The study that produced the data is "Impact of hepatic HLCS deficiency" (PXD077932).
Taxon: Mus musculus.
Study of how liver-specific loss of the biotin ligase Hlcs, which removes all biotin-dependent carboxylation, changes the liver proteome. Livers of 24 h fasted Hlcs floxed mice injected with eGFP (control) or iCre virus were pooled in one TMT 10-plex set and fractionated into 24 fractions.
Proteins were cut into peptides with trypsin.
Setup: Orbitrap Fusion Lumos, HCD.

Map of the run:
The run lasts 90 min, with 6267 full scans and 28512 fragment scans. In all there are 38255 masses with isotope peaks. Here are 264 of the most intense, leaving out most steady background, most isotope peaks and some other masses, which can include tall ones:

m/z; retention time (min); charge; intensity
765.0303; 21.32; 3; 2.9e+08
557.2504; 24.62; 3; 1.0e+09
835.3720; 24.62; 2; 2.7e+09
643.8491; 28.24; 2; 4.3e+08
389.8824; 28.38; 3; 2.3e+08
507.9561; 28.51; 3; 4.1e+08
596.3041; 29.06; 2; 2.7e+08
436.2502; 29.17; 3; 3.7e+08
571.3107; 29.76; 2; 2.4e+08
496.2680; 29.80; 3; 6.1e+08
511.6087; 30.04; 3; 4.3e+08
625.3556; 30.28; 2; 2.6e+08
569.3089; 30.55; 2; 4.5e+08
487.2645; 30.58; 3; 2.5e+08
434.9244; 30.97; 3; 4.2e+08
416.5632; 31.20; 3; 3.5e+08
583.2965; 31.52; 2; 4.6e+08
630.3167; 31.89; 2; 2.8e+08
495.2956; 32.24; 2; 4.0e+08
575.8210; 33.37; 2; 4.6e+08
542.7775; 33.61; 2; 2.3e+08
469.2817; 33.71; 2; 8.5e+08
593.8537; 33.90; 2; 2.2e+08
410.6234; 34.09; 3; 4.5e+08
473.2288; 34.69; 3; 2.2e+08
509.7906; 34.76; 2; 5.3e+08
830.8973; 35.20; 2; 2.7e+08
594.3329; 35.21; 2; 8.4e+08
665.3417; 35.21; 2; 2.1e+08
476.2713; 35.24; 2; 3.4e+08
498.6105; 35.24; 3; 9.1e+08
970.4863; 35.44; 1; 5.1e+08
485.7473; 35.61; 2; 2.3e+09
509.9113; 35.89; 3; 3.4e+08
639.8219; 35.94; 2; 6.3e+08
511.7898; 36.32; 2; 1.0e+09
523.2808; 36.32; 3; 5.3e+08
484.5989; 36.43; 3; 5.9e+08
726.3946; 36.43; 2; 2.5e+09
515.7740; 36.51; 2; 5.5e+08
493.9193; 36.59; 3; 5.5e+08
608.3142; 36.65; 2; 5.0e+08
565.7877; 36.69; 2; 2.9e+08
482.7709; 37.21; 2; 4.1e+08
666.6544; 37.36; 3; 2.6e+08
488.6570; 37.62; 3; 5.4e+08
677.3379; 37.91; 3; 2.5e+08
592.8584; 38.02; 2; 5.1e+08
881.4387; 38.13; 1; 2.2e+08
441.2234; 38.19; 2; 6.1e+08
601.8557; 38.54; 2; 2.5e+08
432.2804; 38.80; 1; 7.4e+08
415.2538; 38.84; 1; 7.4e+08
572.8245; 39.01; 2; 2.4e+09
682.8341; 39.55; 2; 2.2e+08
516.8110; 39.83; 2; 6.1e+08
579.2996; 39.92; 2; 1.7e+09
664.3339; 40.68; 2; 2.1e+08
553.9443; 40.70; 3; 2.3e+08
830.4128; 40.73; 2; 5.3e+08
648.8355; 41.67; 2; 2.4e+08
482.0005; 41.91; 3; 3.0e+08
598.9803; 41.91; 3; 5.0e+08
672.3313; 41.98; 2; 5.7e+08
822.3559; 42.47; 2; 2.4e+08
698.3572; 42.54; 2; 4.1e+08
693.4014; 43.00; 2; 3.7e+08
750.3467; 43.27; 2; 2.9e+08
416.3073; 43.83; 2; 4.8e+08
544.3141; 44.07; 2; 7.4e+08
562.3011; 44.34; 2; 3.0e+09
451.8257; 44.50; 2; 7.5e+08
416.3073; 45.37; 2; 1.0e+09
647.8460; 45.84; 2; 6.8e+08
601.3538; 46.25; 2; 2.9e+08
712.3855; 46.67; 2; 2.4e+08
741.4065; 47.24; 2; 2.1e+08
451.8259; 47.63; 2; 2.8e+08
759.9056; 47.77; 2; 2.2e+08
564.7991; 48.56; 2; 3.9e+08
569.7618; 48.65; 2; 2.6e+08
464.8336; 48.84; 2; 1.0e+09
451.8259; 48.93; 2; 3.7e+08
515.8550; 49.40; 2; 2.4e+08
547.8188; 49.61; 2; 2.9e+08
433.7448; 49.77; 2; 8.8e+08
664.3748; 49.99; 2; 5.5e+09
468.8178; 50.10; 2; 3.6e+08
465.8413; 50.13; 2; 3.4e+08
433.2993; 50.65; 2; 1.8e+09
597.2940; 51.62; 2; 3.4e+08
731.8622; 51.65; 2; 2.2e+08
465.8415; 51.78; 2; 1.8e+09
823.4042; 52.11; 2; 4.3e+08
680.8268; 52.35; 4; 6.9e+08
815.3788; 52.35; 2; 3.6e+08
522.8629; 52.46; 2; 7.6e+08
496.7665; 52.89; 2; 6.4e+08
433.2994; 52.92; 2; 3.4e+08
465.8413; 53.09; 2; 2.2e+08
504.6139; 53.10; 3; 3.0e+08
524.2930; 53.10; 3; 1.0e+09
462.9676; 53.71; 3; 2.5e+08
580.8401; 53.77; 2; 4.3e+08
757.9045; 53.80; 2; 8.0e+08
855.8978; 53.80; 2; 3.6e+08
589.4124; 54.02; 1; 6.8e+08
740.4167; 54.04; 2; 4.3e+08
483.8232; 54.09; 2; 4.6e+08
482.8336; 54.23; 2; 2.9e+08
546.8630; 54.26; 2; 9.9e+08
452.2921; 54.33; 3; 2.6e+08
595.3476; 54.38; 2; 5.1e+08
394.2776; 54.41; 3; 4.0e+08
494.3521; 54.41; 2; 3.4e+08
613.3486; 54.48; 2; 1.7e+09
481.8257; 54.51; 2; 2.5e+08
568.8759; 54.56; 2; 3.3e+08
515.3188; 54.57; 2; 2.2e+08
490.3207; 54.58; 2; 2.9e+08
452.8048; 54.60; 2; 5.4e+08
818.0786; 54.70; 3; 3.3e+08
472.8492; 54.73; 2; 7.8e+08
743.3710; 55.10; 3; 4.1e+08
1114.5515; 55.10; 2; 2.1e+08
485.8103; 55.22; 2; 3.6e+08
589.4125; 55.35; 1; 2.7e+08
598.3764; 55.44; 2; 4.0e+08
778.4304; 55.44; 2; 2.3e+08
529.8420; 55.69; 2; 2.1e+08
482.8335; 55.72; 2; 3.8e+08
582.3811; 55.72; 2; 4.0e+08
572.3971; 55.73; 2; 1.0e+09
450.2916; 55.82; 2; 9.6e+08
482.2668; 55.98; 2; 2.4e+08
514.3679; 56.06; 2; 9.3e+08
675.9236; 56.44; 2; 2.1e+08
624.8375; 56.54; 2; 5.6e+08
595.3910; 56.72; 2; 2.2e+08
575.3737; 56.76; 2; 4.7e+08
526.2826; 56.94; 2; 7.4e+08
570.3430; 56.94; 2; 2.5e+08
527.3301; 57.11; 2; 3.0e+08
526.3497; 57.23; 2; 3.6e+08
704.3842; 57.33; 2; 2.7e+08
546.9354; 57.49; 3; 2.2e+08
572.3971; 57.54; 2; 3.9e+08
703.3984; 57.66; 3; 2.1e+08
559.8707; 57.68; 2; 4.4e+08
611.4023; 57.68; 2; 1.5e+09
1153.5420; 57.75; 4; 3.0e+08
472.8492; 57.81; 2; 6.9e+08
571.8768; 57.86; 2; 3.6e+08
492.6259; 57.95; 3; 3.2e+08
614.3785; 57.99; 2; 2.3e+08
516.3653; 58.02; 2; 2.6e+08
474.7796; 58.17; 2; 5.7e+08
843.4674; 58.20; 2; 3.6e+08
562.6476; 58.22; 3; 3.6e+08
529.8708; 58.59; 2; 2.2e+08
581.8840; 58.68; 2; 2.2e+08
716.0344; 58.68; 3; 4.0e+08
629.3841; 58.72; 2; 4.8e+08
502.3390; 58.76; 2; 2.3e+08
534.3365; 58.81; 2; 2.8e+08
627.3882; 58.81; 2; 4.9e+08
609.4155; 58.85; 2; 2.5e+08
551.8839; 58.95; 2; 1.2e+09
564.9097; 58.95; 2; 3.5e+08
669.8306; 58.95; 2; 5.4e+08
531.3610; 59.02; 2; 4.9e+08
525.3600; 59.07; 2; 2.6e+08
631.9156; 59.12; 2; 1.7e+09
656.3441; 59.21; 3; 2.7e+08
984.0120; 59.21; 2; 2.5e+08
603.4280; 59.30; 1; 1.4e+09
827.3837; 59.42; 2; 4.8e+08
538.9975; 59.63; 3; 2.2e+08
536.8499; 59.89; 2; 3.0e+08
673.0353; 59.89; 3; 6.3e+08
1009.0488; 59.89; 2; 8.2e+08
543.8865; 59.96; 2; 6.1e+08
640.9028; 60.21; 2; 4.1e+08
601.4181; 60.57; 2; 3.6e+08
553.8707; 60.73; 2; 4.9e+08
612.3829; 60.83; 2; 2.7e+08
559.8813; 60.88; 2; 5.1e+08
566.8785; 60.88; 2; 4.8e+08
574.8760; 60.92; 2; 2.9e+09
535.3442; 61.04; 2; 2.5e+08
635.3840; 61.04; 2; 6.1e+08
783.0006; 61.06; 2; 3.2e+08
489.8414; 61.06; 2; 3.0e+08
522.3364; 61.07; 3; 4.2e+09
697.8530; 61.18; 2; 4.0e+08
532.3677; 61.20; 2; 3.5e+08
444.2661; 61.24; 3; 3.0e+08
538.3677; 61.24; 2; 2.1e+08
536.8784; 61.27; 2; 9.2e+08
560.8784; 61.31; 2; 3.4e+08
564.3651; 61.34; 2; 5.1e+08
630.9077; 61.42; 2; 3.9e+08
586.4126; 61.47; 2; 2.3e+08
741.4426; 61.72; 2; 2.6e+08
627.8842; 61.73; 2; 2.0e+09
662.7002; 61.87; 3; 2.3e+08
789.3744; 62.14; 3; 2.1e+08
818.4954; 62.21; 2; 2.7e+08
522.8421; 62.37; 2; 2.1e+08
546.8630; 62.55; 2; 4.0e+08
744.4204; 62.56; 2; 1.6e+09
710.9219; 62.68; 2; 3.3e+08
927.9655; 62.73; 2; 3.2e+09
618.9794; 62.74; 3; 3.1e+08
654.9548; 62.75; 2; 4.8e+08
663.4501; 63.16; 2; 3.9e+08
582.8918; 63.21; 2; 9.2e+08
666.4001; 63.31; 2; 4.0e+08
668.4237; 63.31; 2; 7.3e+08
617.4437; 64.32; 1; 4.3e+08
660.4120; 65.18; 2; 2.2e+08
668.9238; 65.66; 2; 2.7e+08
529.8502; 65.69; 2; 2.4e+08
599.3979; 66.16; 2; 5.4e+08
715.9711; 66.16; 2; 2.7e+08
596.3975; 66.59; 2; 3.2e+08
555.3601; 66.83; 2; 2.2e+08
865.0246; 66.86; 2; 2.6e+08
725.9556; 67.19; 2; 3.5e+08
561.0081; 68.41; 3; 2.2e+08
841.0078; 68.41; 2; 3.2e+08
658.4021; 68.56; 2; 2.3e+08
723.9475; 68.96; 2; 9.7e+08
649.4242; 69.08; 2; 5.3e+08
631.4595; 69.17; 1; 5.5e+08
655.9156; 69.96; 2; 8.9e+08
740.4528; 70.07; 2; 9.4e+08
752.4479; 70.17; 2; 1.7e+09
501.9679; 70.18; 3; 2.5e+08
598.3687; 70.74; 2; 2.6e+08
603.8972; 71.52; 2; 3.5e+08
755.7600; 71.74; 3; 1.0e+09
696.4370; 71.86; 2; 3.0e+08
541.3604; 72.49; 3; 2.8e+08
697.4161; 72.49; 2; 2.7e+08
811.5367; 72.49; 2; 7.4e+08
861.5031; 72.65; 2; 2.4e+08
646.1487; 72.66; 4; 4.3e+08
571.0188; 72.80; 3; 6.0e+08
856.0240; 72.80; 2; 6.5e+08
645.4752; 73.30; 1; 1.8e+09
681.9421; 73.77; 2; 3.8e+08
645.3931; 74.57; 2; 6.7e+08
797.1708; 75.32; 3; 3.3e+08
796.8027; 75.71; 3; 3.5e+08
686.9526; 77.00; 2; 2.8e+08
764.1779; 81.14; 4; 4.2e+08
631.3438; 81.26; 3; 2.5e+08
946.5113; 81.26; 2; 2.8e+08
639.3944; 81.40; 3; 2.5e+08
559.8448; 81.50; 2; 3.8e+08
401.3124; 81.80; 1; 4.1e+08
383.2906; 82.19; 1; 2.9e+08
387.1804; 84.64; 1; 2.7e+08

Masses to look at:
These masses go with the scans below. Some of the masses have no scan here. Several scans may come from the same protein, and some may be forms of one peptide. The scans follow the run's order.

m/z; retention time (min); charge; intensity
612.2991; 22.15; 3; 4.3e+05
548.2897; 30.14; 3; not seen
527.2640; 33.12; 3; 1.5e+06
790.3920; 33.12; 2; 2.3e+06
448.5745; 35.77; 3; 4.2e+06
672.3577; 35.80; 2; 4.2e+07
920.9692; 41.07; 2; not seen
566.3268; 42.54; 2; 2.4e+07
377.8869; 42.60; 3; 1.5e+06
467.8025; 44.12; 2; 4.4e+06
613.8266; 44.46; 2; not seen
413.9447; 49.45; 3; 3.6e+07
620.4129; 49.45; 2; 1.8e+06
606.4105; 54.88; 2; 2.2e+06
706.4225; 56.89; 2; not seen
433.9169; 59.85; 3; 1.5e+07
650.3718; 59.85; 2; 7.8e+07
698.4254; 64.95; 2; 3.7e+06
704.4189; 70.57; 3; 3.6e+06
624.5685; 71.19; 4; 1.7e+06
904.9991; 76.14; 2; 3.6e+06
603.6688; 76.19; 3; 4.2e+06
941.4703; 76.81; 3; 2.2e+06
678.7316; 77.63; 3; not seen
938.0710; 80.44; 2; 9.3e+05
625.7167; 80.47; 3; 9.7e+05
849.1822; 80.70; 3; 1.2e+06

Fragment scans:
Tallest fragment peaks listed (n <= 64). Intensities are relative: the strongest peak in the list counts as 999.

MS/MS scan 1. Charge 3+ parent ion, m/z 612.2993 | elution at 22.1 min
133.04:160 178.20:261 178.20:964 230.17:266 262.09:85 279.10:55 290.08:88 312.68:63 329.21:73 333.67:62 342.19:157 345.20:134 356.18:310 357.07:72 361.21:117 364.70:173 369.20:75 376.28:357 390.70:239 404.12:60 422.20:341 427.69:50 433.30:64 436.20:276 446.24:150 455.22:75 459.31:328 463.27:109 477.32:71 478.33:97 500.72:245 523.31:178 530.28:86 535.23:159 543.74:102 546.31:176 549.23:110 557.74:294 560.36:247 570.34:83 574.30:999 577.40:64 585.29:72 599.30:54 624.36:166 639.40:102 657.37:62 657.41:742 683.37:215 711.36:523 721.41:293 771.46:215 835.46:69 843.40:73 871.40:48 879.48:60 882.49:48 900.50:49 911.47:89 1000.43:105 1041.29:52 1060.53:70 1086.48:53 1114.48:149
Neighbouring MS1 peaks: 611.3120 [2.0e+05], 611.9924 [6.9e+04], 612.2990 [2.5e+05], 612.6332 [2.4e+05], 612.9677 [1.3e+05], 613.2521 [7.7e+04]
Proposed sequence: (+229.16)-DTQHC(+57.02)ENPTM(+15.99)K(+229.16)
Chance of being right: 0.99
Source protein: Protein FAM13A (Fam13a, Q8BGI4)
Annotated peaks: 574.30 b3, 657.41 y4-CH4SO, 711.36 b4, 376.28 y1, 459.31 y2-CH4SO, 356.18 b4²⁺, 557.74 b7²⁺, 721.41 y4, 436.20 b5²⁺, 230.17 cleaved tag, 560.36 y3-CH4SO, 500.72 b6²⁺, 683.37 a4, 771.46 y5-CH4SO, 523.31 y2, 546.31 a3, 624.36 y3, 133.04 C(cam) immonium, 446.24 b2, 1114.48 b7, 345.20 b1, 361.21 y4²⁺, 549.23 b7-NH3²⁺, 1000.43 b6, 290.08 internal-C(+57.02)E, 262.09 internal-C(+57.02)E-CO, 843.40 a5, 329.21 y4-CH4SO²⁺, 1060.53 y7-CH4SO, 835.46 y5, 312.68 y3²⁺, 404.12 internal-C(+57.02)EN, 1086.48 a7, 427.69 b5-NH3²⁺, 900.50 y6-CH4SO, 871.40 b5

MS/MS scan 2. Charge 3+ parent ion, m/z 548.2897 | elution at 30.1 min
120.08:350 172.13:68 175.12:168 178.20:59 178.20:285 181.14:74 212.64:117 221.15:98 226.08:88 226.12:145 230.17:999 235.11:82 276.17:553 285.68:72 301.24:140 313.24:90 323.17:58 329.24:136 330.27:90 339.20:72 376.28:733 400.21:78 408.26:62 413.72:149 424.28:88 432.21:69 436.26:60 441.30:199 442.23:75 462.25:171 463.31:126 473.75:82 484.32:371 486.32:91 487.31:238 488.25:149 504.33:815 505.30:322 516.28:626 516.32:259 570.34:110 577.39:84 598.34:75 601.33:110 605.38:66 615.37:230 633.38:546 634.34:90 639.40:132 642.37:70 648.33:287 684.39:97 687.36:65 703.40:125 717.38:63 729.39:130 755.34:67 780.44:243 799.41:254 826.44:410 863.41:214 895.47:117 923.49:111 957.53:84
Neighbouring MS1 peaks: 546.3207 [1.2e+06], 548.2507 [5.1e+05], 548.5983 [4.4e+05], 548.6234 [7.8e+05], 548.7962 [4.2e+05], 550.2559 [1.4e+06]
Proposed sequence: K(+229.16)M(+15.99)ENDFEQK(+229.16)
Chance of being right: 0.90
Alternatives: (+229.16)-KM(+15.99)ENDFEQK(+229.16), probability 0.05
Positional isomers that this scan does not fully resolve.
Source protein: Protein diaphanous homolog 1 (Diaph1, O08808)
Annotated peaks, assuming the first: 230.17 cleaved tag, 504.33 y2, 376.28 y1, 633.38 y3, 120.08 F immonium, 505.30 b2, 799.41 b5-CH4SO, 780.44 y4, 487.31 y2-NH3, 615.37 y3-H2O, 863.41 b5, 441.30 b2-CH4SO, 895.47 y5, 570.34 b3-CH4SO, 684.39 b4-CH4SO, 486.32 y2-H2O, 330.27 a1, 634.34 b3, 432.21 b5²⁺

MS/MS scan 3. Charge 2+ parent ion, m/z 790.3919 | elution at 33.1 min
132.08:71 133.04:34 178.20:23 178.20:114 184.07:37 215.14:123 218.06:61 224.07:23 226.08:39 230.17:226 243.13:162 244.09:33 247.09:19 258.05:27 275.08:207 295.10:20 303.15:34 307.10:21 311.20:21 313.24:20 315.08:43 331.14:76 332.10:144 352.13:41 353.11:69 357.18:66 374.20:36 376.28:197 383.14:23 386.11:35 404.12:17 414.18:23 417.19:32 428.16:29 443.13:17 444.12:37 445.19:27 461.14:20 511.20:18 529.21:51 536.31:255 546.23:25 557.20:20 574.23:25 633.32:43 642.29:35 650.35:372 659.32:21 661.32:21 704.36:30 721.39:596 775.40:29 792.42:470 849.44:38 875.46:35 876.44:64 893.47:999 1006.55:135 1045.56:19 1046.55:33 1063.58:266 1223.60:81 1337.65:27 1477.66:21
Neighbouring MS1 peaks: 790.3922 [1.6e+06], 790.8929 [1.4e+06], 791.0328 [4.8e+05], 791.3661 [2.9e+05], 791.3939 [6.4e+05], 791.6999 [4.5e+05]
Proposed sequence: LENC(+57.02)GITAANC(+57.02)K(+229.16)
Chance of being right: 0.99
Source protein: Ribonuclease inhibitor (Rnh1, Q91VI7)
Annotated peaks: 893.47 y6, 721.39 y4, 792.42 y5, 650.35 y3, 1063.58 y8, 536.31 y2, 230.17 cleaved tag, 275.08 internal-NC(+57.02), 376.28 y1, 243.13 b2, 332.10 internal-NC(+57.02)G, 1006.55 y7, 215.14 a2, 1223.60 y9, 331.14 internal-C(+57.02)GI, 357.18 b3, 876.44 y6-NH3, 218.06 internal-C(+57.02)G, 633.32 y3-NH3, 226.08 internal-EN-H2O, 875.46 y6-H2O, 386.11 internal-ENC(+57.02)-H2O, 133.04 C(cam) immonium, 1046.55 y8-NH3, 244.09 internal-EN, 704.36 y4-NH3, 775.40 y5-NH3, 1337.65 y10, 445.19 internal-NC(+57.02)GI, 574.23 b5, 546.23 a5, 461.14 internal-ENC(+57.02)G, 557.20 b5-NH3, 247.09 internal-NC(+57.02)-CO, 1045.56 y8-H2O, 404.12 internal-ENC(+57.02)

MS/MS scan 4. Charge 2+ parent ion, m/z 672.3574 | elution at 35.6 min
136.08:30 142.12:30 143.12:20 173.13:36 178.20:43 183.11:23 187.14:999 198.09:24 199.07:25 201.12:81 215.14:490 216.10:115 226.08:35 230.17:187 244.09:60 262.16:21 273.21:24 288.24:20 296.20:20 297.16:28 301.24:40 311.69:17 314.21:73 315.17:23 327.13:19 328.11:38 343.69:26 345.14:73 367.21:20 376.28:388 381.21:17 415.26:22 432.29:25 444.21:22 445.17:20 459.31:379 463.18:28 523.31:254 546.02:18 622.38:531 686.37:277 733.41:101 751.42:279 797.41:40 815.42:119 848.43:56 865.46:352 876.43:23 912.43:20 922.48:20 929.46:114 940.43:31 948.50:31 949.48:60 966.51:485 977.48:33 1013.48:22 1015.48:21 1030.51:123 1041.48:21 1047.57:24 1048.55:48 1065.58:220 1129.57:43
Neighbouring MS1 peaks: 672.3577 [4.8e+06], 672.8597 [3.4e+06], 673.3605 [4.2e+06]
Proposed sequence: TIVTNEYM(+15.99)K(+229.16)
Chance of being right: 0.99
Source protein: Phosphatidylinositol transfer protein beta isoform (Pitpnb, P53811)
Annotated peaks: 187.14 a2, 622.38 y3-CH4SO, 215.14 b2, 966.51 y6-CH4SO, 376.28 y1, 459.31 y2-CH4SO, 865.46 y5-CH4SO, 751.42 y4-CH4SO, 686.37 y3, 523.31 y2, 1065.58 y7-CH4SO, 230.17 cleaved tag, 1030.51 y6, 815.42 y4, 216.10 internal-TN, 929.46 y5, 201.12 internal-VT, 345.14 internal-TNE, 314.21 b3, 244.09 internal-NE, 1129.57 y7, 797.41 y4-H2O, 173.13 internal-VT-CO, 226.08 internal-NE-H2O, 136.08 Y immonium, 297.16 internal-VTN-H2O, 198.09 internal-TN-H2O, 315.17 internal-VTN, 183.11 internal-VT-H2O, 444.21 internal-VTNE, 1013.48 y6-NH3, 415.26 b4, 912.43 y5-NH3, 296.20 b3-H2O, 327.13 internal-TNE-H2O

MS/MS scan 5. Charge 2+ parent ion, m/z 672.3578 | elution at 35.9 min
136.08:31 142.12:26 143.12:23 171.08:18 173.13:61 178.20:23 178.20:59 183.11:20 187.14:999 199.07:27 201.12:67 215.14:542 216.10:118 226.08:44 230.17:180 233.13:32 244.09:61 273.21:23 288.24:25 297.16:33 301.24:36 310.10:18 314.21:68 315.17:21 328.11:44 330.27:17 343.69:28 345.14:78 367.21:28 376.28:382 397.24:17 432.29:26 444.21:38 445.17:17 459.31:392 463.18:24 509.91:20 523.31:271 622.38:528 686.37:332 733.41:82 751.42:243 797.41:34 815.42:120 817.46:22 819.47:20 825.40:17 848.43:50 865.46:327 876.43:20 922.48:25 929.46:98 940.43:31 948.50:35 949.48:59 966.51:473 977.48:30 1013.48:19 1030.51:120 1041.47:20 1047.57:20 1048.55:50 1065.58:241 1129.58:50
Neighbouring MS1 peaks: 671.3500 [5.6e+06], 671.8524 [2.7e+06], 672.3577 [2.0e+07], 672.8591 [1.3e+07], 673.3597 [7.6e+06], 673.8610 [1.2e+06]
Same precursor as scan 4 and at about the same time. Recurring here: scan 4's b3, y1, y2, y3, y4, y5, y6 and y7.
Proposed sequence: TIVTNEYM(+15.99)K(+229.16)
Chance of being right: 0.99
Source protein: Phosphatidylinositol transfer protein beta isoform (Pitpnb, P53811)
Annotated peaks: 187.14 a2, 215.14 b2, 622.38 y3-CH4SO, 966.51 y6-CH4SO, 459.31 y2-CH4SO, 376.28 y1, 686.37 y3, 865.46 y5-CH4SO, 523.31 y2, 751.42 y4-CH4SO, 1065.58 y7-CH4SO, 230.17 cleaved tag, 1030.51 y6, 815.42 y4, 216.10 internal-TN, 929.46 y5, 345.14 internal-TNE, 314.21 b3, 201.12 internal-VT, 244.09 internal-NE, 173.13 internal-VT-CO, 1129.58 y7, 226.08 internal-NE-H2O, 444.21 internal-VTNE, 797.41 y4-H2O, 297.16 internal-VTN-H2O, 136.08 Y immonium, 315.17 internal-VTN, 183.11 internal-VT-H2O, 1013.48 y6-NH3, 397.24 b4-H2O

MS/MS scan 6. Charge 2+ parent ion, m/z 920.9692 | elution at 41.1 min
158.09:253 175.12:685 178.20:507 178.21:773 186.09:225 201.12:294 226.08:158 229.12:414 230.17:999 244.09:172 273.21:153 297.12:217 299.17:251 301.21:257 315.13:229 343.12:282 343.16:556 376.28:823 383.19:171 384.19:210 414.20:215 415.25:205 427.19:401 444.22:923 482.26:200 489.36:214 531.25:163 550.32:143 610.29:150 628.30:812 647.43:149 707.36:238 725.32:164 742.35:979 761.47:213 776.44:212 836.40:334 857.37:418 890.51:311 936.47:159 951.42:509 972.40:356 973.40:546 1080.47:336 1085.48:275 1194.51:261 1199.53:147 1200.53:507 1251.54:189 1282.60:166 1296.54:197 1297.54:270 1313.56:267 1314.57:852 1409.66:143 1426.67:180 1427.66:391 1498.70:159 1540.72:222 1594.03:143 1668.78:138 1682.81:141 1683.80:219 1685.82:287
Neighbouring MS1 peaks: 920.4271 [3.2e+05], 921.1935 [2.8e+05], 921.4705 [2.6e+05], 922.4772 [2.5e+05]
Proposed sequence: (+229.16)-ANYEEDENGTIK(+229.16)
Chance of being right: 0.99
Source protein: M-phase phosphoprotein 6 (Mphosph6, Q9D1Q1)
Annotated peaks: 230.17 cleaved tag, 376.28 y1, 951.42 b6, 1080.47 b7, 836.40 b5, 890.51 y6, 1194.51 b8, 301.21 b1, 707.36 b4, 1540.72 y11, 489.36 y2, 761.47 y5, 415.25 b2, 1251.54 b9, 273.21 a1, 647.43 y4, 550.32 a3, 1409.66 y10-NH3

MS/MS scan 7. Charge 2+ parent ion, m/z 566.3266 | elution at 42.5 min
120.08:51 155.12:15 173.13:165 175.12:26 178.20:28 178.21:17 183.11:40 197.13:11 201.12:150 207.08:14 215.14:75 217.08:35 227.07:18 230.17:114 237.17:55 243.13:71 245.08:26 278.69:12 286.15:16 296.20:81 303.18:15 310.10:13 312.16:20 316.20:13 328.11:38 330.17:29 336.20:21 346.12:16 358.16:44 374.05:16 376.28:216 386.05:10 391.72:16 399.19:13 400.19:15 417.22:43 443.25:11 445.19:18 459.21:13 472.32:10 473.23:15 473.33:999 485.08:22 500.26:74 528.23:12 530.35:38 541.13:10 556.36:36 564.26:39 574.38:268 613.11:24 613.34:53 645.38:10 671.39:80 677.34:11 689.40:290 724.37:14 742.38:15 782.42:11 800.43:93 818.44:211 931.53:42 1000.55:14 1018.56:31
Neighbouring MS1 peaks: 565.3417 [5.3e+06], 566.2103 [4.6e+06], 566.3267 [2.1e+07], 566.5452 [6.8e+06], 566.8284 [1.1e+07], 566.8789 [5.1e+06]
Proposed sequence: LSLEDTPK(+229.16)
Chance of being right: 0.99
Source protein: Apolipoprotein B-100 (Apob, E9Q414)
Annotated peaks: 473.33 y2, 689.40 y4, 574.38 y3, 376.28 y1, 818.44 y5, 173.13 a2, 201.12 b2, 230.17 cleaved tag, 800.43 y5-H2O, 296.20 b3-H2O, 671.39 y4-H2O, 215.14 internal-LE-CO, 243.13 internal-LE, 358.16 internal-LED, 931.53 y6, 183.11 b2-H2O, 328.11 internal-EDT-H2O, 556.36 y3-H2O, 217.08 internal-DT, 1018.56 y7, 330.17 internal-SLE, 245.08 internal-ED, 336.20 y4-H2O²⁺, 312.16 internal-SLE-H2O, 227.07 internal-ED-H2O, 445.19 internal-SLED, 346.12 internal-EDT, 1000.55 y7-H2O, 459.21 internal-LEDT, 443.25 b4

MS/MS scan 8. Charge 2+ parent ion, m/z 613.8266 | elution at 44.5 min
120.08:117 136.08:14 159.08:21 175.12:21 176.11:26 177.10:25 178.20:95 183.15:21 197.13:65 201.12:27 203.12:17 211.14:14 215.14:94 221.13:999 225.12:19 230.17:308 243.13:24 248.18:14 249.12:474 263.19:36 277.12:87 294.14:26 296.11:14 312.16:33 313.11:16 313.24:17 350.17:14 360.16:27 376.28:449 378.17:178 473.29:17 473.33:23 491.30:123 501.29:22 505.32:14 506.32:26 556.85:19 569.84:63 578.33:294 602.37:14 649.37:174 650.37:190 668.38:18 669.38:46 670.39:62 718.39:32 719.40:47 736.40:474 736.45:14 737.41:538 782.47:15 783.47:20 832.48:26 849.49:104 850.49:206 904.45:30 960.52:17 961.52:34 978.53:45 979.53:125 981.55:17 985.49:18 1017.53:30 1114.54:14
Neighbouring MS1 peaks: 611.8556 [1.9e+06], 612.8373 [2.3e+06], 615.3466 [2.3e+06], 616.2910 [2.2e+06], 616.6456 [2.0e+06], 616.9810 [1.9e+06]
Proposed sequence: TFEISASDK(+229.16)
Chance of being right: 0.99
Source protein: Switch-associated protein 70 (Swap70, Q6A028)
Annotated peaks: 221.13 a2, 249.12 b2, 736.40 y5, 376.28 y1, 230.17 cleaved tag, 578.33 y3, 378.17 b3, 649.37 y4, 491.30 y2, 120.08 F immonium, 849.49 y6, 215.14 internal-EI-CO, 277.12 internal-FE, 978.53 y7, 718.39 y5-H2O, 201.12 internal-IS, 360.16 b3-H2O, 243.13 internal-EI, 159.08 internal-SA, 225.12 internal-EI-H2O, 473.29 y2-H2O, 960.52 y7-H2O, 350.17 a3

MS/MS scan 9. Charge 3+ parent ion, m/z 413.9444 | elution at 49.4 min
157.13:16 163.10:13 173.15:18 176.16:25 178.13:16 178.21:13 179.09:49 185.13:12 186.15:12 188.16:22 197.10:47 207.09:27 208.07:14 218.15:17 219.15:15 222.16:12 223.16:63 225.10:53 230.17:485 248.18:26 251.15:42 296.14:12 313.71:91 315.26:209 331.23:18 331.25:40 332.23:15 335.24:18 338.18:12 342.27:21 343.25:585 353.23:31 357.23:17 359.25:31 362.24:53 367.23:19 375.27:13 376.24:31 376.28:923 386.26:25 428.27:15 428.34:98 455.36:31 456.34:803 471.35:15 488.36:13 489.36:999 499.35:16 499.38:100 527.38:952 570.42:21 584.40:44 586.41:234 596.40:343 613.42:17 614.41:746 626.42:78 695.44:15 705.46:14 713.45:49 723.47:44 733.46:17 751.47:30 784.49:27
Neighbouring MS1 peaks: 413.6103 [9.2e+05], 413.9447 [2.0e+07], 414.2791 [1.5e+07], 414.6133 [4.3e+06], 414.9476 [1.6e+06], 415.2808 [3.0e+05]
Proposed sequence: (+229.16)-LLASHLK(+229.16)
Chance of being right: 0.99
Source protein: Adenine phosphoribosyltransferase (Aprt, P08030)
Annotated peaks: 489.36 y2, 527.38 b3, 376.28 y1, 456.34 b2, 614.41 b4, 343.25 b1, 230.17 cleaved tag, 596.40 b4-H2O, 586.41 a4, 315.26 a1, 499.38 a3, 428.34 a2, 313.71 y3²⁺, 626.42 y3, 223.16 internal-HL-CO, 225.10 internal-SH, 713.45 y4, 197.10 internal-SH-CO, 723.47 a5, 251.15 internal-HL, 376.24 b5²⁺, 359.25 y1-NH3, 751.47 b5, 784.49 y5, 207.09 internal-SH-H2O, 367.23 b5-H2O²⁺, 733.46 b5-H2O, 357.23 y4²⁺, 157.13 internal-LA-CO, 695.44 y4-H2O, 471.35 y2-H2O, 296.14 internal-ASH, 338.18 internal-SHL, 185.13 internal-LA

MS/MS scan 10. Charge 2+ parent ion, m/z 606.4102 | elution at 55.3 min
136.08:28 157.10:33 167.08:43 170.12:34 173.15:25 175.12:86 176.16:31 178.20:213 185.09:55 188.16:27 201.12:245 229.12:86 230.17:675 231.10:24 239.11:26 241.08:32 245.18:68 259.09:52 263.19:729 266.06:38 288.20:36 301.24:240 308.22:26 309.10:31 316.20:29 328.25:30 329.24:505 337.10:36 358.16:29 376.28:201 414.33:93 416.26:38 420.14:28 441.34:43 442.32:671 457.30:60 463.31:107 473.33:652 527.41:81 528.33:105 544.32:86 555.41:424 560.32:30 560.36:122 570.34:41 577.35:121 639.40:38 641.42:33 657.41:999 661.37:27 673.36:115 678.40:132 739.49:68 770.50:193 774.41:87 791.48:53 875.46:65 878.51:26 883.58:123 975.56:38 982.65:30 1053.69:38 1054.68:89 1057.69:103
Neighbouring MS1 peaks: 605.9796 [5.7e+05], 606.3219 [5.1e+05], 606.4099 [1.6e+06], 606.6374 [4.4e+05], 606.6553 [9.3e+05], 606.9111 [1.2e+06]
Proposed sequence: (+229.16)-VIIPSPK(+229.16)
Chance of being right: 0.99
Source protein: Apolipoprotein B-100 (Apob, E9Q414)
Annotated peaks: 657.41 y4, 230.17 cleaved tag, 442.32 b2, 473.33 y2, 329.24 b1, 555.41 b3, 301.24 a1, 376.28 y1, 770.50 y5, 883.58 y6, 560.36 y3, 414.33 a2, 527.41 a3, 739.49 b5, 185.09 internal-PS, 167.08 internal-PS-H2O, 639.40 y4-H2O, 157.10 internal-PS-CO

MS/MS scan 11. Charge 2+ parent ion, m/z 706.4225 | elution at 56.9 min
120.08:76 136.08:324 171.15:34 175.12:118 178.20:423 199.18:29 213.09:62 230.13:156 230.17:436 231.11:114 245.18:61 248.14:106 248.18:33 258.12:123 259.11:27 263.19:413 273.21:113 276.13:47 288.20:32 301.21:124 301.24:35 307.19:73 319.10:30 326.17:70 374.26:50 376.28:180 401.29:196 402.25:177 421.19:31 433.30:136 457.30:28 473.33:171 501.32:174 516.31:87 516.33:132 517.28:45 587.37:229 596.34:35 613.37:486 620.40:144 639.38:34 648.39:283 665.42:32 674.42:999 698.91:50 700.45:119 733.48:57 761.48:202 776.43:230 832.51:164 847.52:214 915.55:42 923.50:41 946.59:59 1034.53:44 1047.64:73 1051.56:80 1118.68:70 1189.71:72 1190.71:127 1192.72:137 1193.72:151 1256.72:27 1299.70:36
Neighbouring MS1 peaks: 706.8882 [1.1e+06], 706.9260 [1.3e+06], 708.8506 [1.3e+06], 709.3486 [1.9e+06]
Proposed sequence: (+229.16)-ATVFLAM(+15.99)GK(+229.16)
Chance of being right: 0.99
Source protein: DnaJ homolog subfamily C member 3 (Dnajc3, Q91YW3)
Annotated peaks: 674.42 parent-CH4SO²⁺, 230.17 cleaved tag, 648.39 b4, 587.37 y4-CH4SO, 847.52 y6-CH4SO, 761.48 b5, 376.28 y1, 402.25 b2, 501.32 b3, 473.33 a3, 832.51 b6, 620.40 a4, 433.30 y2, 516.33 y3-CH4SO, 301.21 b1, 700.45 y5-CH4SO, 273.21 a1, 120.08 F immonium, 1047.64 y8-CH4SO, 946.59 y7-CH4SO, 733.48 a5, 374.26 a2, 915.55 b7-CH4SO

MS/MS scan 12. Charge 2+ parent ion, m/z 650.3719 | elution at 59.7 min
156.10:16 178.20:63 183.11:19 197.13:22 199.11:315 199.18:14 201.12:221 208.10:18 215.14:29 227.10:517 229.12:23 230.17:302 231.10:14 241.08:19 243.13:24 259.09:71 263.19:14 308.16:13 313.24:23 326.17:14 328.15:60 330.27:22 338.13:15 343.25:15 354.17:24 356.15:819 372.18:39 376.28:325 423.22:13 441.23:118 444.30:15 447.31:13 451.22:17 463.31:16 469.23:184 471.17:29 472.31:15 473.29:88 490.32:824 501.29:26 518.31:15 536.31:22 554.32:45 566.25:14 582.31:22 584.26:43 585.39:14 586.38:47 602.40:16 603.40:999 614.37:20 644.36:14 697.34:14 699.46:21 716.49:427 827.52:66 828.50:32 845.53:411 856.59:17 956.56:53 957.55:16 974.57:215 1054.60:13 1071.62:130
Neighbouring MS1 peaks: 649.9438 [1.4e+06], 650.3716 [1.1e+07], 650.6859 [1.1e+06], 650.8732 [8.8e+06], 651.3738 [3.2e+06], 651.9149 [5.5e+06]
Proposed sequence: DIPEEILNK(+229.16)
Chance of being right: 0.99
Source protein: Sulfotransferase 1 family member D1 (Sult1d1, Q3UZZ6)
Annotated peaks: 603.40 y3, 490.32 y2, 356.15 internal-PEE, 227.10 internal-PE, 716.49 y4, 845.53 y5, 376.28 y1, 199.11 internal-PE-CO, 230.17 cleaved tag, 201.12 a2, 974.57 y6, 469.23 internal-IPEE, 1071.62 y7, 473.29 y2-NH3, 259.09 internal-EE, 827.52 y5-H2O, 956.56 y6-H2O, 586.38 y3-NH3, 584.26 b5, 372.18 internal-EEI, 828.50 y5-NH3, 215.14 internal-EI-CO, 243.13 internal-EI, 354.17 internal-EEI-H2O, 229.12 b2, 582.31 internal-PEEIL, 536.31 y7²⁺, 699.46 y4-NH3, 241.08 internal-EE-H2O, 957.55 y6-NH3, 472.31 y2-H2O, 338.13 internal-PEE-H2O, 697.34 b6, 231.10 internal-EE-CO, 566.25 b5-H2O, 585.39 y3-H2O, 326.17 b3, 1054.60 y7-NH3, 308.16 b3-H2O

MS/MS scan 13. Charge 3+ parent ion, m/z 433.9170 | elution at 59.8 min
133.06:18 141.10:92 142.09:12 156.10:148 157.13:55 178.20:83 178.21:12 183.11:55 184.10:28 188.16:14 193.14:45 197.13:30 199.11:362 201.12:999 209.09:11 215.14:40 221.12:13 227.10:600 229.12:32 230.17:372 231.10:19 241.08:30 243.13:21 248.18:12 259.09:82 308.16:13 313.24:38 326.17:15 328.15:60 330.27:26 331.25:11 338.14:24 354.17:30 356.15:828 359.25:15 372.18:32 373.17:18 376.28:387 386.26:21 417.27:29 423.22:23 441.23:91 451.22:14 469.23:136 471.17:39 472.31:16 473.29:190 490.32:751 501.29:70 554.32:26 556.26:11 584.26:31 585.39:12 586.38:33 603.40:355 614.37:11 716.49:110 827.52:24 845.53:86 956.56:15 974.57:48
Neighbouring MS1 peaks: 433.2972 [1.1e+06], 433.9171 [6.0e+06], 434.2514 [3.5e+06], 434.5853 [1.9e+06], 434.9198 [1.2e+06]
Same neutral mass as scan 12, in a different charge state and at about the same time. The peaks in common include scan 12's b3, b5, y1, y2, y3, y4, y5 and y6.
Proposed sequence: DIPEEILNK(+229.16)
Chance of being right: 0.99
Source protein: Sulfotransferase 1 family member D1 (Sult1d1, Q3UZZ6)
Annotated peaks: 201.12 a2, 356.15 internal-PEE, 490.32 y2, 227.10 internal-PE, 376.28 y1, 230.17 cleaved tag, 199.11 internal-PE-CO, 603.40 y3, 473.29 y2-NH3, 469.23 internal-IPEE, 716.49 y4, 845.53 y5, 259.09 internal-EE, 974.57 y6, 215.14 internal-EI-CO, 586.38 y3-NH3, 372.18 internal-EEI, 229.12 b2, 584.26 b5, 354.17 internal-EEI-H2O, 241.08 internal-EE-H2O, 827.52 y5-H2O, 338.14 internal-PEE-H2O, 243.13 internal-EI, 231.10 internal-EE-CO, 472.31 y2-H2O, 359.25 y1-NH3, 956.56 y6-H2O, 326.17 b3, 308.16 b3-H2O, 585.39 y3-H2O, 556.26 a5, 209.09 internal-PE-H2O

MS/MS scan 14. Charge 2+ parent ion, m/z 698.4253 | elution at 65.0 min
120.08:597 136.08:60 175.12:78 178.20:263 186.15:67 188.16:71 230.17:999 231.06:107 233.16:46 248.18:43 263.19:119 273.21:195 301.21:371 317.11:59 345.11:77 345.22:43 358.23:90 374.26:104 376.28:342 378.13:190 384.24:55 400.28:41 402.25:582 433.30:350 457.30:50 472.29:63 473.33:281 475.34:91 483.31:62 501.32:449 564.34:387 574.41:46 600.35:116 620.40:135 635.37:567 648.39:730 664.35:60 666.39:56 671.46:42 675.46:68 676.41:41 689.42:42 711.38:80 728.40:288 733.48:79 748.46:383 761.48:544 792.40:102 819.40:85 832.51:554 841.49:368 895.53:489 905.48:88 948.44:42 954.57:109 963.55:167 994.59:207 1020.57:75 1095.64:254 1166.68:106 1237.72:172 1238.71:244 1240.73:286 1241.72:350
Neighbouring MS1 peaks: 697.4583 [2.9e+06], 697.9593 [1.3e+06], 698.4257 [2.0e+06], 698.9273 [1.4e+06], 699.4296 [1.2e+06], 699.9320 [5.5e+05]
Relative to scan 11, the neutral mass is about 15.99 Da lighter. Shared peaks include that scan's b1, b2, b3, b4, b5, b6, y1 and y2.
Proposed sequence: (+229.16)-ATVFLAMGK(+229.16)
Chance of being right: 0.99
Source protein: DnaJ homolog subfamily C member 3 (Dnajc3, Q91YW3)
Annotated peaks: 230.17 cleaved tag, 648.39 b4, 120.08 F immonium, 402.25 b2, 635.37 y4, 832.51 b6, 761.48 b5, 895.53 y6, 501.32 b3, 564.34 y3, 748.46 y5, 301.21 b1, 433.30 y2, 376.28 y1, 473.33 a3, 1095.64 y8, 994.59 y7, 273.21 a1, 963.55 b7, 620.40 a4, 374.26 a2, 733.48 a5, 1020.57 b8, 483.31 b3-H2O, 384.24 b2-H2O, 689.42 parent-H2O²⁺

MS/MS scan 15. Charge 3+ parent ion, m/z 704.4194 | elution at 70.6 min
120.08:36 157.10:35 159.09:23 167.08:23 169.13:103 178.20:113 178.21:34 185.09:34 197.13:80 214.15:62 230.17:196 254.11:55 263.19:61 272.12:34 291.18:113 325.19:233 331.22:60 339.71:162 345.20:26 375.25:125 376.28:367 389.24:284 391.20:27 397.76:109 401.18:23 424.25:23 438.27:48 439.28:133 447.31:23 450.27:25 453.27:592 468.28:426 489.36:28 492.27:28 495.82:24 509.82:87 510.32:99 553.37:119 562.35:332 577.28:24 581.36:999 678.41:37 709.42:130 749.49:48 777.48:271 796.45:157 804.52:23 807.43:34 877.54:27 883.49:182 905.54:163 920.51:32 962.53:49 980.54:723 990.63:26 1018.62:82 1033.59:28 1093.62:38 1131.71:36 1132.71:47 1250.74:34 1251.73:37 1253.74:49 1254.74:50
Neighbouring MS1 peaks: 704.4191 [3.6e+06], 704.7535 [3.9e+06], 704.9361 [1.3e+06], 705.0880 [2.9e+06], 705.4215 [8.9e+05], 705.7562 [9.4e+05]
Proposed sequence: (+229.16)-THLPVQLLPSSFWK(+229.16)
Chance of being right: 0.99
Source protein: Sulfotransferase 1 family member D1 (Sult1d1, Q3UZZ6)
Annotated peaks: 581.36 b3, 980.54 y6, 453.27 b6²⁺, 468.28 b2, 376.28 y1, 562.35 y2, 389.24 b5²⁺, 777.48 b5, 325.19 internal-PVQ, 230.17 cleaved tag, 883.49 y5, 905.54 b6, 339.71 b4²⁺, 796.45 y4, 709.42 y3, 553.37 a3, 291.18 b3²⁺, 169.13 internal-PV-CO, 510.32 b7²⁺ 13C, 509.82 b7²⁺, 1018.62 b7, 197.13 internal-PV, 331.22 b1, 254.11 internal-PSS-H2O, 962.53 y6-H2O, 749.49 a5, 438.27 internal-LPVQ, 1132.71 b8 13C, 1093.62 y7, 678.41 b4, 1131.71 b8, 120.08 F immonium, 157.10 internal-PS-CO, 272.12 internal-PSS, 185.09 internal-PS, 877.54 a6, 990.63 a7, 450.27 b2-H2O, 159.09 W immonium, 167.08 internal-PS-H2O

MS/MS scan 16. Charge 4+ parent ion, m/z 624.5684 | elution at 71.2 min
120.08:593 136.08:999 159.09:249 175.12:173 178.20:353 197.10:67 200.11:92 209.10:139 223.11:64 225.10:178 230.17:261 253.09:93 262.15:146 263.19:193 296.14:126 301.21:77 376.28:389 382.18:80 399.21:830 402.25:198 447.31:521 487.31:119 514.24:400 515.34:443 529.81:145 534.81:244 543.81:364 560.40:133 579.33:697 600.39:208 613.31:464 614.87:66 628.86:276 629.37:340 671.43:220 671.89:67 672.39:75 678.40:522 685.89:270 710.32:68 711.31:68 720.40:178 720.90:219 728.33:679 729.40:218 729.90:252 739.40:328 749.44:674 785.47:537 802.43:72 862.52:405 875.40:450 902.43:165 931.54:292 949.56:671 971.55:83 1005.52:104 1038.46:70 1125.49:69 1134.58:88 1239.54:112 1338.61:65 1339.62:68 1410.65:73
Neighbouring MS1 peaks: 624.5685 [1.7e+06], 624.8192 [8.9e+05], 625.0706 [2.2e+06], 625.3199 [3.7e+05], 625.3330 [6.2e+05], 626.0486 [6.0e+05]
Proposed sequence: (+229.16)-ATLYALSHAVNSYFDVDHSR
Chance of being right: 0.99
Source protein: Apolipoprotein B-100 (Apob, E9Q414)
Annotated peaks: 136.08 Y immonium, 399.21 y3, 579.33 b9²⁺, 728.33 y6, 749.44 b5, 949.56 b7, 120.08 F immonium, 678.40 b4, 613.31 y5, 875.40 y7, 515.34 b3, 862.52 b6, 514.24 y4, 543.81 b8²⁺, 629.37 b10²⁺ 13C, 931.54 b7-H2O, 628.86 b10²⁺, 685.89 b11²⁺, 230.17 cleaved tag, 729.90 b12²⁺ 13C, 534.81 b8-H2O²⁺, 720.90 b12-H2O²⁺ 13C, 729.40 b12²⁺, 402.25 b2, 720.40 b12-H2O²⁺, 225.10 internal-SH, 175.12 y1, 262.15 y2, 209.10 internal-HA, 296.14 internal-SHA, 1239.54 y10, 253.09 internal-DH, 200.11 y3²⁺, 382.18 y3-NH3, 301.21 b1, 802.43 b13-NH3²⁺, 1038.46 y8, 1125.49 y9, 710.32 y6-H2O, 1339.62 y11 13C, 711.31 y6-NH3, 197.10 internal-SH-CO, 1338.61 y11

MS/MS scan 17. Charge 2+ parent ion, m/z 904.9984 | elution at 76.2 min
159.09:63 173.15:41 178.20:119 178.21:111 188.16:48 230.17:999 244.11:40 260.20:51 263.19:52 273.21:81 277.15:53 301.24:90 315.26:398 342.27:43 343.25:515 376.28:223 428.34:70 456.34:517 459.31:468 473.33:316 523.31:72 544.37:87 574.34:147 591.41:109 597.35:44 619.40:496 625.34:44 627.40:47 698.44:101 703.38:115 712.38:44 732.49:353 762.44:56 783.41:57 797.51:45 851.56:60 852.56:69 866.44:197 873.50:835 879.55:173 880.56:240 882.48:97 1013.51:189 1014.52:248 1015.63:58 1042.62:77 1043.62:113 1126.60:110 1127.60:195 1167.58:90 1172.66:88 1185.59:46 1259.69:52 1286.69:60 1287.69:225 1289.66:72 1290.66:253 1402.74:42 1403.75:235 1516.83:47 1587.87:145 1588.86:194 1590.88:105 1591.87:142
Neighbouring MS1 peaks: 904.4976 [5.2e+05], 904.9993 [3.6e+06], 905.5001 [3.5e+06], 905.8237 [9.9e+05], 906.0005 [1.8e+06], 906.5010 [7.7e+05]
Proposed sequence: (+229.16)-ILYLFYEDM(+15.99)K(+229.16)
Chance of being right: 0.99
Source protein: Sulfotransferase 1 family member D1 (Sult1d1, Q3UZZ6) (or a close relative)
Annotated peaks: 230.17 cleaved tag, 456.34 b2, 343.25 b1, 619.40 b3, 459.31 y2-CH4SO, 315.26 a1, 732.49 b4, 376.28 y1, 866.44 y5-CH4SO, 1013.51 y6-CH4SO, 879.55 b5, 574.34 y3-CH4SO, 703.38 y4-CH4SO, 1126.60 y7-CH4SO, 591.41 a3, 1042.62 b6, 523.31 y2, 1289.66 y8-CH4SO, 428.34 a2, 851.56 a5, 1286.69 b8, 1402.74 y9-CH4SO

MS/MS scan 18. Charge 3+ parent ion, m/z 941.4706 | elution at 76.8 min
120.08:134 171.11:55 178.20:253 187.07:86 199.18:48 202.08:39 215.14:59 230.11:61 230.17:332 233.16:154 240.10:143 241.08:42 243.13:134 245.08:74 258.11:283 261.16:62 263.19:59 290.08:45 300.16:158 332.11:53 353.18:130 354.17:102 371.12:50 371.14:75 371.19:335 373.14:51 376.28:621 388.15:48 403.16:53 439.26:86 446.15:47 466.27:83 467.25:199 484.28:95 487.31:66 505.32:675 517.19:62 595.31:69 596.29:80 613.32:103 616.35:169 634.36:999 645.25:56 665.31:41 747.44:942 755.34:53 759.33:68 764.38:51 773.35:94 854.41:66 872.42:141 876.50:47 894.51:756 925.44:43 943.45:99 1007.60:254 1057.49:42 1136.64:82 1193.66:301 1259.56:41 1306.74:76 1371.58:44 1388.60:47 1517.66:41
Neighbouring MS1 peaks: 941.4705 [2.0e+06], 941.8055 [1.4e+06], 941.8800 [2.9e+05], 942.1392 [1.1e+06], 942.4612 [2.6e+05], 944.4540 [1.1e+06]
Proposed sequence: QELIEC(+57.02)VANSDEQLGELFLEEK(+229.16)
Chance of being right: 0.99
Source protein: Elongation factor G, mitochondrial (Gfm1, Q8K0D5)
Annotated peaks: 634.36 y3, 747.44 y4, 894.51 y5, 505.32 y2, 376.28 y1, 371.19 b3, 230.17 cleaved tag, 1193.66 y8, 258.11 b2, 1007.60 y6, 467.25 b4-NH3, 616.35 y3-H2O, 300.16 internal-LGE, 233.16 internal-LF-CO, 240.10 b2-H2O, 872.42 b7, 243.13 internal-EL, 120.08 F immonium, 353.18 b3-H2O, 613.32 b5, 354.17 b3-NH3, 943.45 b8, 484.28 b4, 773.35 b6, 187.07 internal-GE, 466.27 b4-H2O, 1136.64 y7, 596.29 b5-NH3, 1306.74 y9, 245.08 internal-DE, 595.31 b5-H2O, 854.41 b7-H2O, 487.31 y2-H2O, 261.16 internal-LF, 230.11 a2, 215.14 internal-EL-CO, 171.11 internal-VA, 403.16 internal-IEC(+57.02), 755.34 b6-H2O, 332.11 internal-SDE, 373.14 internal-DEQ, 388.15 internal-ANSD, 446.15 internal-NSDE, 1388.60 b12, 876.50 y5-H2O, 290.08 internal-EC(+57.02), 1371.58 b12-NH3, 925.44 b8-H2O, 1057.49 b9, 241.08 b2-NH3, 1259.56 b11, 202.08 internal-NS

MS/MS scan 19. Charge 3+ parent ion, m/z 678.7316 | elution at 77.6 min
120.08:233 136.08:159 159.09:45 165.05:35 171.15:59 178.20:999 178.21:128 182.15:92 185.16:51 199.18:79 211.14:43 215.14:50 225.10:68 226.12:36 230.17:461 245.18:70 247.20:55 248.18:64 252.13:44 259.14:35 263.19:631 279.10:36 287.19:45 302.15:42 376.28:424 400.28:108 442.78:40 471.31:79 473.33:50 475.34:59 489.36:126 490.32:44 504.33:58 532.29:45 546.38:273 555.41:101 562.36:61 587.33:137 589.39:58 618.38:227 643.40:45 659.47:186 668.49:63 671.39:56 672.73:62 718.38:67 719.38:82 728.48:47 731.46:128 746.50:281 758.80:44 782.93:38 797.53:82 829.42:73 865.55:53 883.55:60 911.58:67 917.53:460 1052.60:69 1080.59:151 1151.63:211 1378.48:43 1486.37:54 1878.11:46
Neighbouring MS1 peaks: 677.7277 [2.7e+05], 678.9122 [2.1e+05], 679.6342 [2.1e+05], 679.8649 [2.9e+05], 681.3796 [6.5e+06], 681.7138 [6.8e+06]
Proposed sequence: (+229.16)-GIAFLADYAHSLGLK(+229.16)
Chance of being right: 0.99
Source protein: Alpha-N-acetylgalactosaminidase (Naga, Q9QWR8)
Annotated peaks: 230.17 cleaved tag, 917.53 b7, 376.28 y1, 746.50 y5, 546.38 y3, 120.08 F immonium, 618.38 b4, 1151.63 b9, 659.47 y4, 136.08 Y immonium, 1080.59 b8, 731.46 b5, 489.36 y2, 400.28 b2, 471.31 b3, 245.18 y2²⁺, 1052.60 a8, 225.10 internal-HS, 672.73 parent-H2O³⁺, 883.55 y6, 865.55 y6-H2O, 728.48 y5-H2O, 287.19 b1, 279.10 internal-DY

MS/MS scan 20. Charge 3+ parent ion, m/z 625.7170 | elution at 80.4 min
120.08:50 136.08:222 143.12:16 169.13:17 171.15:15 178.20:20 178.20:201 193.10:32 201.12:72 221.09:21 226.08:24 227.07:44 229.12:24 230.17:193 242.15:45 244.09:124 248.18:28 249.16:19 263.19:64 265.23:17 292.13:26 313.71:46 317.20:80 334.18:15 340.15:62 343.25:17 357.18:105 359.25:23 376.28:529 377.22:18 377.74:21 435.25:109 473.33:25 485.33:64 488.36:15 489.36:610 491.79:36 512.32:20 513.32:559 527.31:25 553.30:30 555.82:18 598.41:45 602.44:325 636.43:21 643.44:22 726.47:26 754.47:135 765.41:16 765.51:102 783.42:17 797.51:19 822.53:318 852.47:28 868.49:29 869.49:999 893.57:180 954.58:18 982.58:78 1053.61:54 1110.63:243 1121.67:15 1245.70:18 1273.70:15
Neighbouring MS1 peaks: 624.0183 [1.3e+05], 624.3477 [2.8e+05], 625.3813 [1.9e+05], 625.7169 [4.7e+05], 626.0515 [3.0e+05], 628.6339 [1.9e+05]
Proposed sequence: (+229.16)-SPVLQDIAGYLLK(+229.16)
Chance of being right: 0.99
Source protein: Apolipoprotein B-100 (Apob, E9Q414)
Annotated peaks: 869.49 b6, 489.36 y2, 513.32 b3, 376.28 y1, 602.44 y3, 822.53 y5, 1110.63 b9, 136.08 Y immonium, 230.17 cleaved tag, 893.57 y6, 754.47 b5, 244.09 internal-QD, 357.18 internal-LQD, 765.51 y4, 317.20 b1, 982.58 b7, 201.12 internal-DI-CO, 485.33 a3, 1053.61 b8, 242.15 internal-LQ, 193.10 internal-GY-CO, 553.30 internal-PVLQD, 852.47 b6-NH3, 726.47 a5, 292.13 internal-AGY, 229.12 internal-DI, 359.25 y1-NH3, 221.09 internal-GY, 1245.70 a10, 954.58 a7, 334.18 internal-GYL, 1121.67 y8, 1273.70 b10

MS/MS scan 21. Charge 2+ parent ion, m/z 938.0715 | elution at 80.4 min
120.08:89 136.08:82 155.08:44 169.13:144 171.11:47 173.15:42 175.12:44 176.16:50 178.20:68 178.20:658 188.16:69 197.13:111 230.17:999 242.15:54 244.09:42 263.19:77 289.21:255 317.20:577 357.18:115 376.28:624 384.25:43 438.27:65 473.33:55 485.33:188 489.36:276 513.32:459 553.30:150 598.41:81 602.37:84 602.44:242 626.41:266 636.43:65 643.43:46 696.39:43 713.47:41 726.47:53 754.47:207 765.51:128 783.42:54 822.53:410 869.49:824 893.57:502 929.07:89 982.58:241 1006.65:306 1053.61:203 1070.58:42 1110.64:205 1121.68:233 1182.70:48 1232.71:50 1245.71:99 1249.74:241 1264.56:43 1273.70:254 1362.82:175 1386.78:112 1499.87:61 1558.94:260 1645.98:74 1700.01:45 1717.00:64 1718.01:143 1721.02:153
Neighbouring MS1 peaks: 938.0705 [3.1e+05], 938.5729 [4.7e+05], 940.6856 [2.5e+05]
Same neutral mass as scan 20, in a different charge state and at about the same time. The peaks in common include that scan's b10, y1, y2, y3, y4, y5, y6 and y8.
Proposed sequence: (+229.16)-SPVLQDIAGYLLK(+229.16)
Chance of being right: 0.99
Source protein: Apolipoprotein B-100 (Apob, E9Q414)
Annotated peaks: 230.17 cleaved tag, 869.49 b6, 376.28 y1, 317.20 b1, 893.57 y6, 513.32 b3, 822.53 y5, 1006.65 y7, 489.36 y2, 626.41 b4, 1558.94 y12, 289.21 a1, 1273.70 b10, 602.44 y3, 1249.74 y9, 982.58 b7, 1121.68 y8, 754.47 b5, 1110.64 b9, 1053.61 b8, 485.33 a3, 1362.82 y10, 553.30 internal-PVLQD, 169.13 internal-PV-CO, 765.51 y4, 357.18 internal-LQD, 1386.78 b11, 197.13 internal-PV, 1245.71 a10, 929.07 parent-H2O²⁺, 136.08 Y immonium, 598.41 a4, 438.27 internal-PVLQ, 1499.87 b12, 242.15 internal-LQ, 726.47 a5, 1232.71 y9-NH3, 244.09 internal-QD

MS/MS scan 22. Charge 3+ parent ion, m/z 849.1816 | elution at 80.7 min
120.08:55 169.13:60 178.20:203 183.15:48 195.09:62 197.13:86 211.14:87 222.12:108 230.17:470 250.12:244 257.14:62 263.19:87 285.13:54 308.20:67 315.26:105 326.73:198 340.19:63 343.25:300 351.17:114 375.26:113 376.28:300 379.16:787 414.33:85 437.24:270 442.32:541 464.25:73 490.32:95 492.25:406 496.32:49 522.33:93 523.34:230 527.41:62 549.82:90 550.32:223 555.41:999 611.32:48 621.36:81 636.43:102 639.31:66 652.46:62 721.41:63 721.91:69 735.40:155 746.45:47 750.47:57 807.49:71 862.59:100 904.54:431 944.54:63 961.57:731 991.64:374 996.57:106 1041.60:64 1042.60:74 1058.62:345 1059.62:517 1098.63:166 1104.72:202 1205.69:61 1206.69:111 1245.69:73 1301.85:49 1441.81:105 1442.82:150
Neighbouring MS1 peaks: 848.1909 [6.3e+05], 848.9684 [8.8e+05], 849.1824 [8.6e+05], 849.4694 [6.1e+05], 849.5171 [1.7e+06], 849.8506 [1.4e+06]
Proposed sequence: (+229.16)-LVLPPLELPVFHGPGNLFK(+229.16)
Chance of being right: 0.99
Source protein: Apolipoprotein B-100 (Apob, E9Q414)
Annotated peaks: 555.41 b3, 961.57 y7, 442.32 b2, 230.17 cleaved tag, 904.54 y6, 991.64 b7, 343.25 b1, 376.28 y1, 437.24 internal-PPLE, 523.34 y2, 550.32 internal-PPLEL, 1104.72 b8, 1098.63 y8, 1442.82 y11 13C, 1441.81 y11, 315.26 a1, 636.43 y3, 862.59 b6, 549.82 y8²⁺, 211.14 internal-LP, 197.13 internal-PV, 414.33 a2, 1245.69 y9, 807.49 y5, 721.91 y11²⁺ 13C, 308.20 internal-LPP, 340.19 internal-PLE, 944.54 y7-NH3, 721.41 y11²⁺, 527.41 a3, 195.09 internal-HG, 652.46 b4, 257.14 internal-FH-CO, 169.13 internal-PV-CO, 750.47 y4, 120.08 F immonium, 285.13 internal-FH, 183.15 internal-LP-CO

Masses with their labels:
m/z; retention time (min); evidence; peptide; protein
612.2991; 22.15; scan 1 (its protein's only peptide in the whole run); (+229.16)-DTQHC(+57.02)ENPTM(+15.99)K(+229.16); Fam13a (rests on one peptide)
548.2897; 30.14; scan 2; K(+229.16)M(+15.99)ENDFEQK(+229.16) (site uncertain); Diaph1
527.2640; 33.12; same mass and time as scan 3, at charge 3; LENC(+57.02)GITAANC(+57.02)K(+229.16); Rnh1
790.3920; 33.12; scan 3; LENC(+57.02)GITAANC(+57.02)K(+229.16); Rnh1
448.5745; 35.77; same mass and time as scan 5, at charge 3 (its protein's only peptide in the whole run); TIVTNEYM(+15.99)K(+229.16); Pitpnb (rests on one peptide)
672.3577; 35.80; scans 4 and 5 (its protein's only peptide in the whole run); TIVTNEYM(+15.99)K(+229.16); Pitpnb (rests on one peptide)
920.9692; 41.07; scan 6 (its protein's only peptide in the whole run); (+229.16)-ANYEEDENGTIK(+229.16); Mphosph6 (rests on one peptide)
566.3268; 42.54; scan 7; LSLEDTPK(+229.16); Apob
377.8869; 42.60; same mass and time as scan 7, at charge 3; LSLEDTPK(+229.16); Apob
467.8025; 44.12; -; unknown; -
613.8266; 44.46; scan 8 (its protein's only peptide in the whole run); TFEISASDK(+229.16); Swap70 (rests on one peptide)
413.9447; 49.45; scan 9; (+229.16)-LLASHLK(+229.16); Aprt
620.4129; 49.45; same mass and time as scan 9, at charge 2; (+229.16)-LLASHLK(+229.16); Aprt
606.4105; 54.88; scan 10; (+229.16)-VIIPSPK(+229.16); Apob
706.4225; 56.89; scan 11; (+229.16)-ATVFLAM(+15.99)GK(+229.16); Dnajc3
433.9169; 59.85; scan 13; DIPEEILNK(+229.16); Sult1d1
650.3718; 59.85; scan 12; DIPEEILNK(+229.16); Sult1d1
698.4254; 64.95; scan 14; (+229.16)-ATVFLAMGK(+229.16); Dnajc3
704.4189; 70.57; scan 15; (+229.16)-THLPVQLLPSSFWK(+229.16); Sult1d1
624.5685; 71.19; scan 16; (+229.16)-ATLYALSHAVNSYFDVDHSR; Apob
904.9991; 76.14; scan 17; (+229.16)-ILYLFYEDM(+15.99)K(+229.16); Sult1d1 (or a close relative)
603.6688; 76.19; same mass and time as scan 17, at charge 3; (+229.16)-ILYLFYEDM(+15.99)K(+229.16); Sult1d1 (or a close relative)
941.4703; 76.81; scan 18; QELIEC(+57.02)VANSDEQLGELFLEEK(+229.16); Gfm1
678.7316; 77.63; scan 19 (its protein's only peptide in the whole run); (+229.16)-GIAFLADYAHSLGLK(+229.16); Naga (rests on one peptide)
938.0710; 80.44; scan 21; (+229.16)-SPVLQDIAGYLLK(+229.16); Apob
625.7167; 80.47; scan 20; (+229.16)-SPVLQDIAGYLLK(+229.16); Apob
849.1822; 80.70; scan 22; (+229.16)-LVLPPLELPVFHGPGNLFK(+229.16); Apob

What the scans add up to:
- Scans 7, 10, 16, 20, 21 and 22: 5 peptides of Apolipoprotein B-100 (Apob, E9Q414). These scans cover residues 286-293, 440-472, 924-930 and 3291-3309 of its 4505 residues.
- Scans 12, 13, 15 and 17: 3 peptides of Sulfotransferase 1 family member D1 (Sult1d1, Q3UZZ6). These scans cover residues 107-120, 188-197 and 214-222 of its 295 residues. 1 of the peptides could also come from a close relative.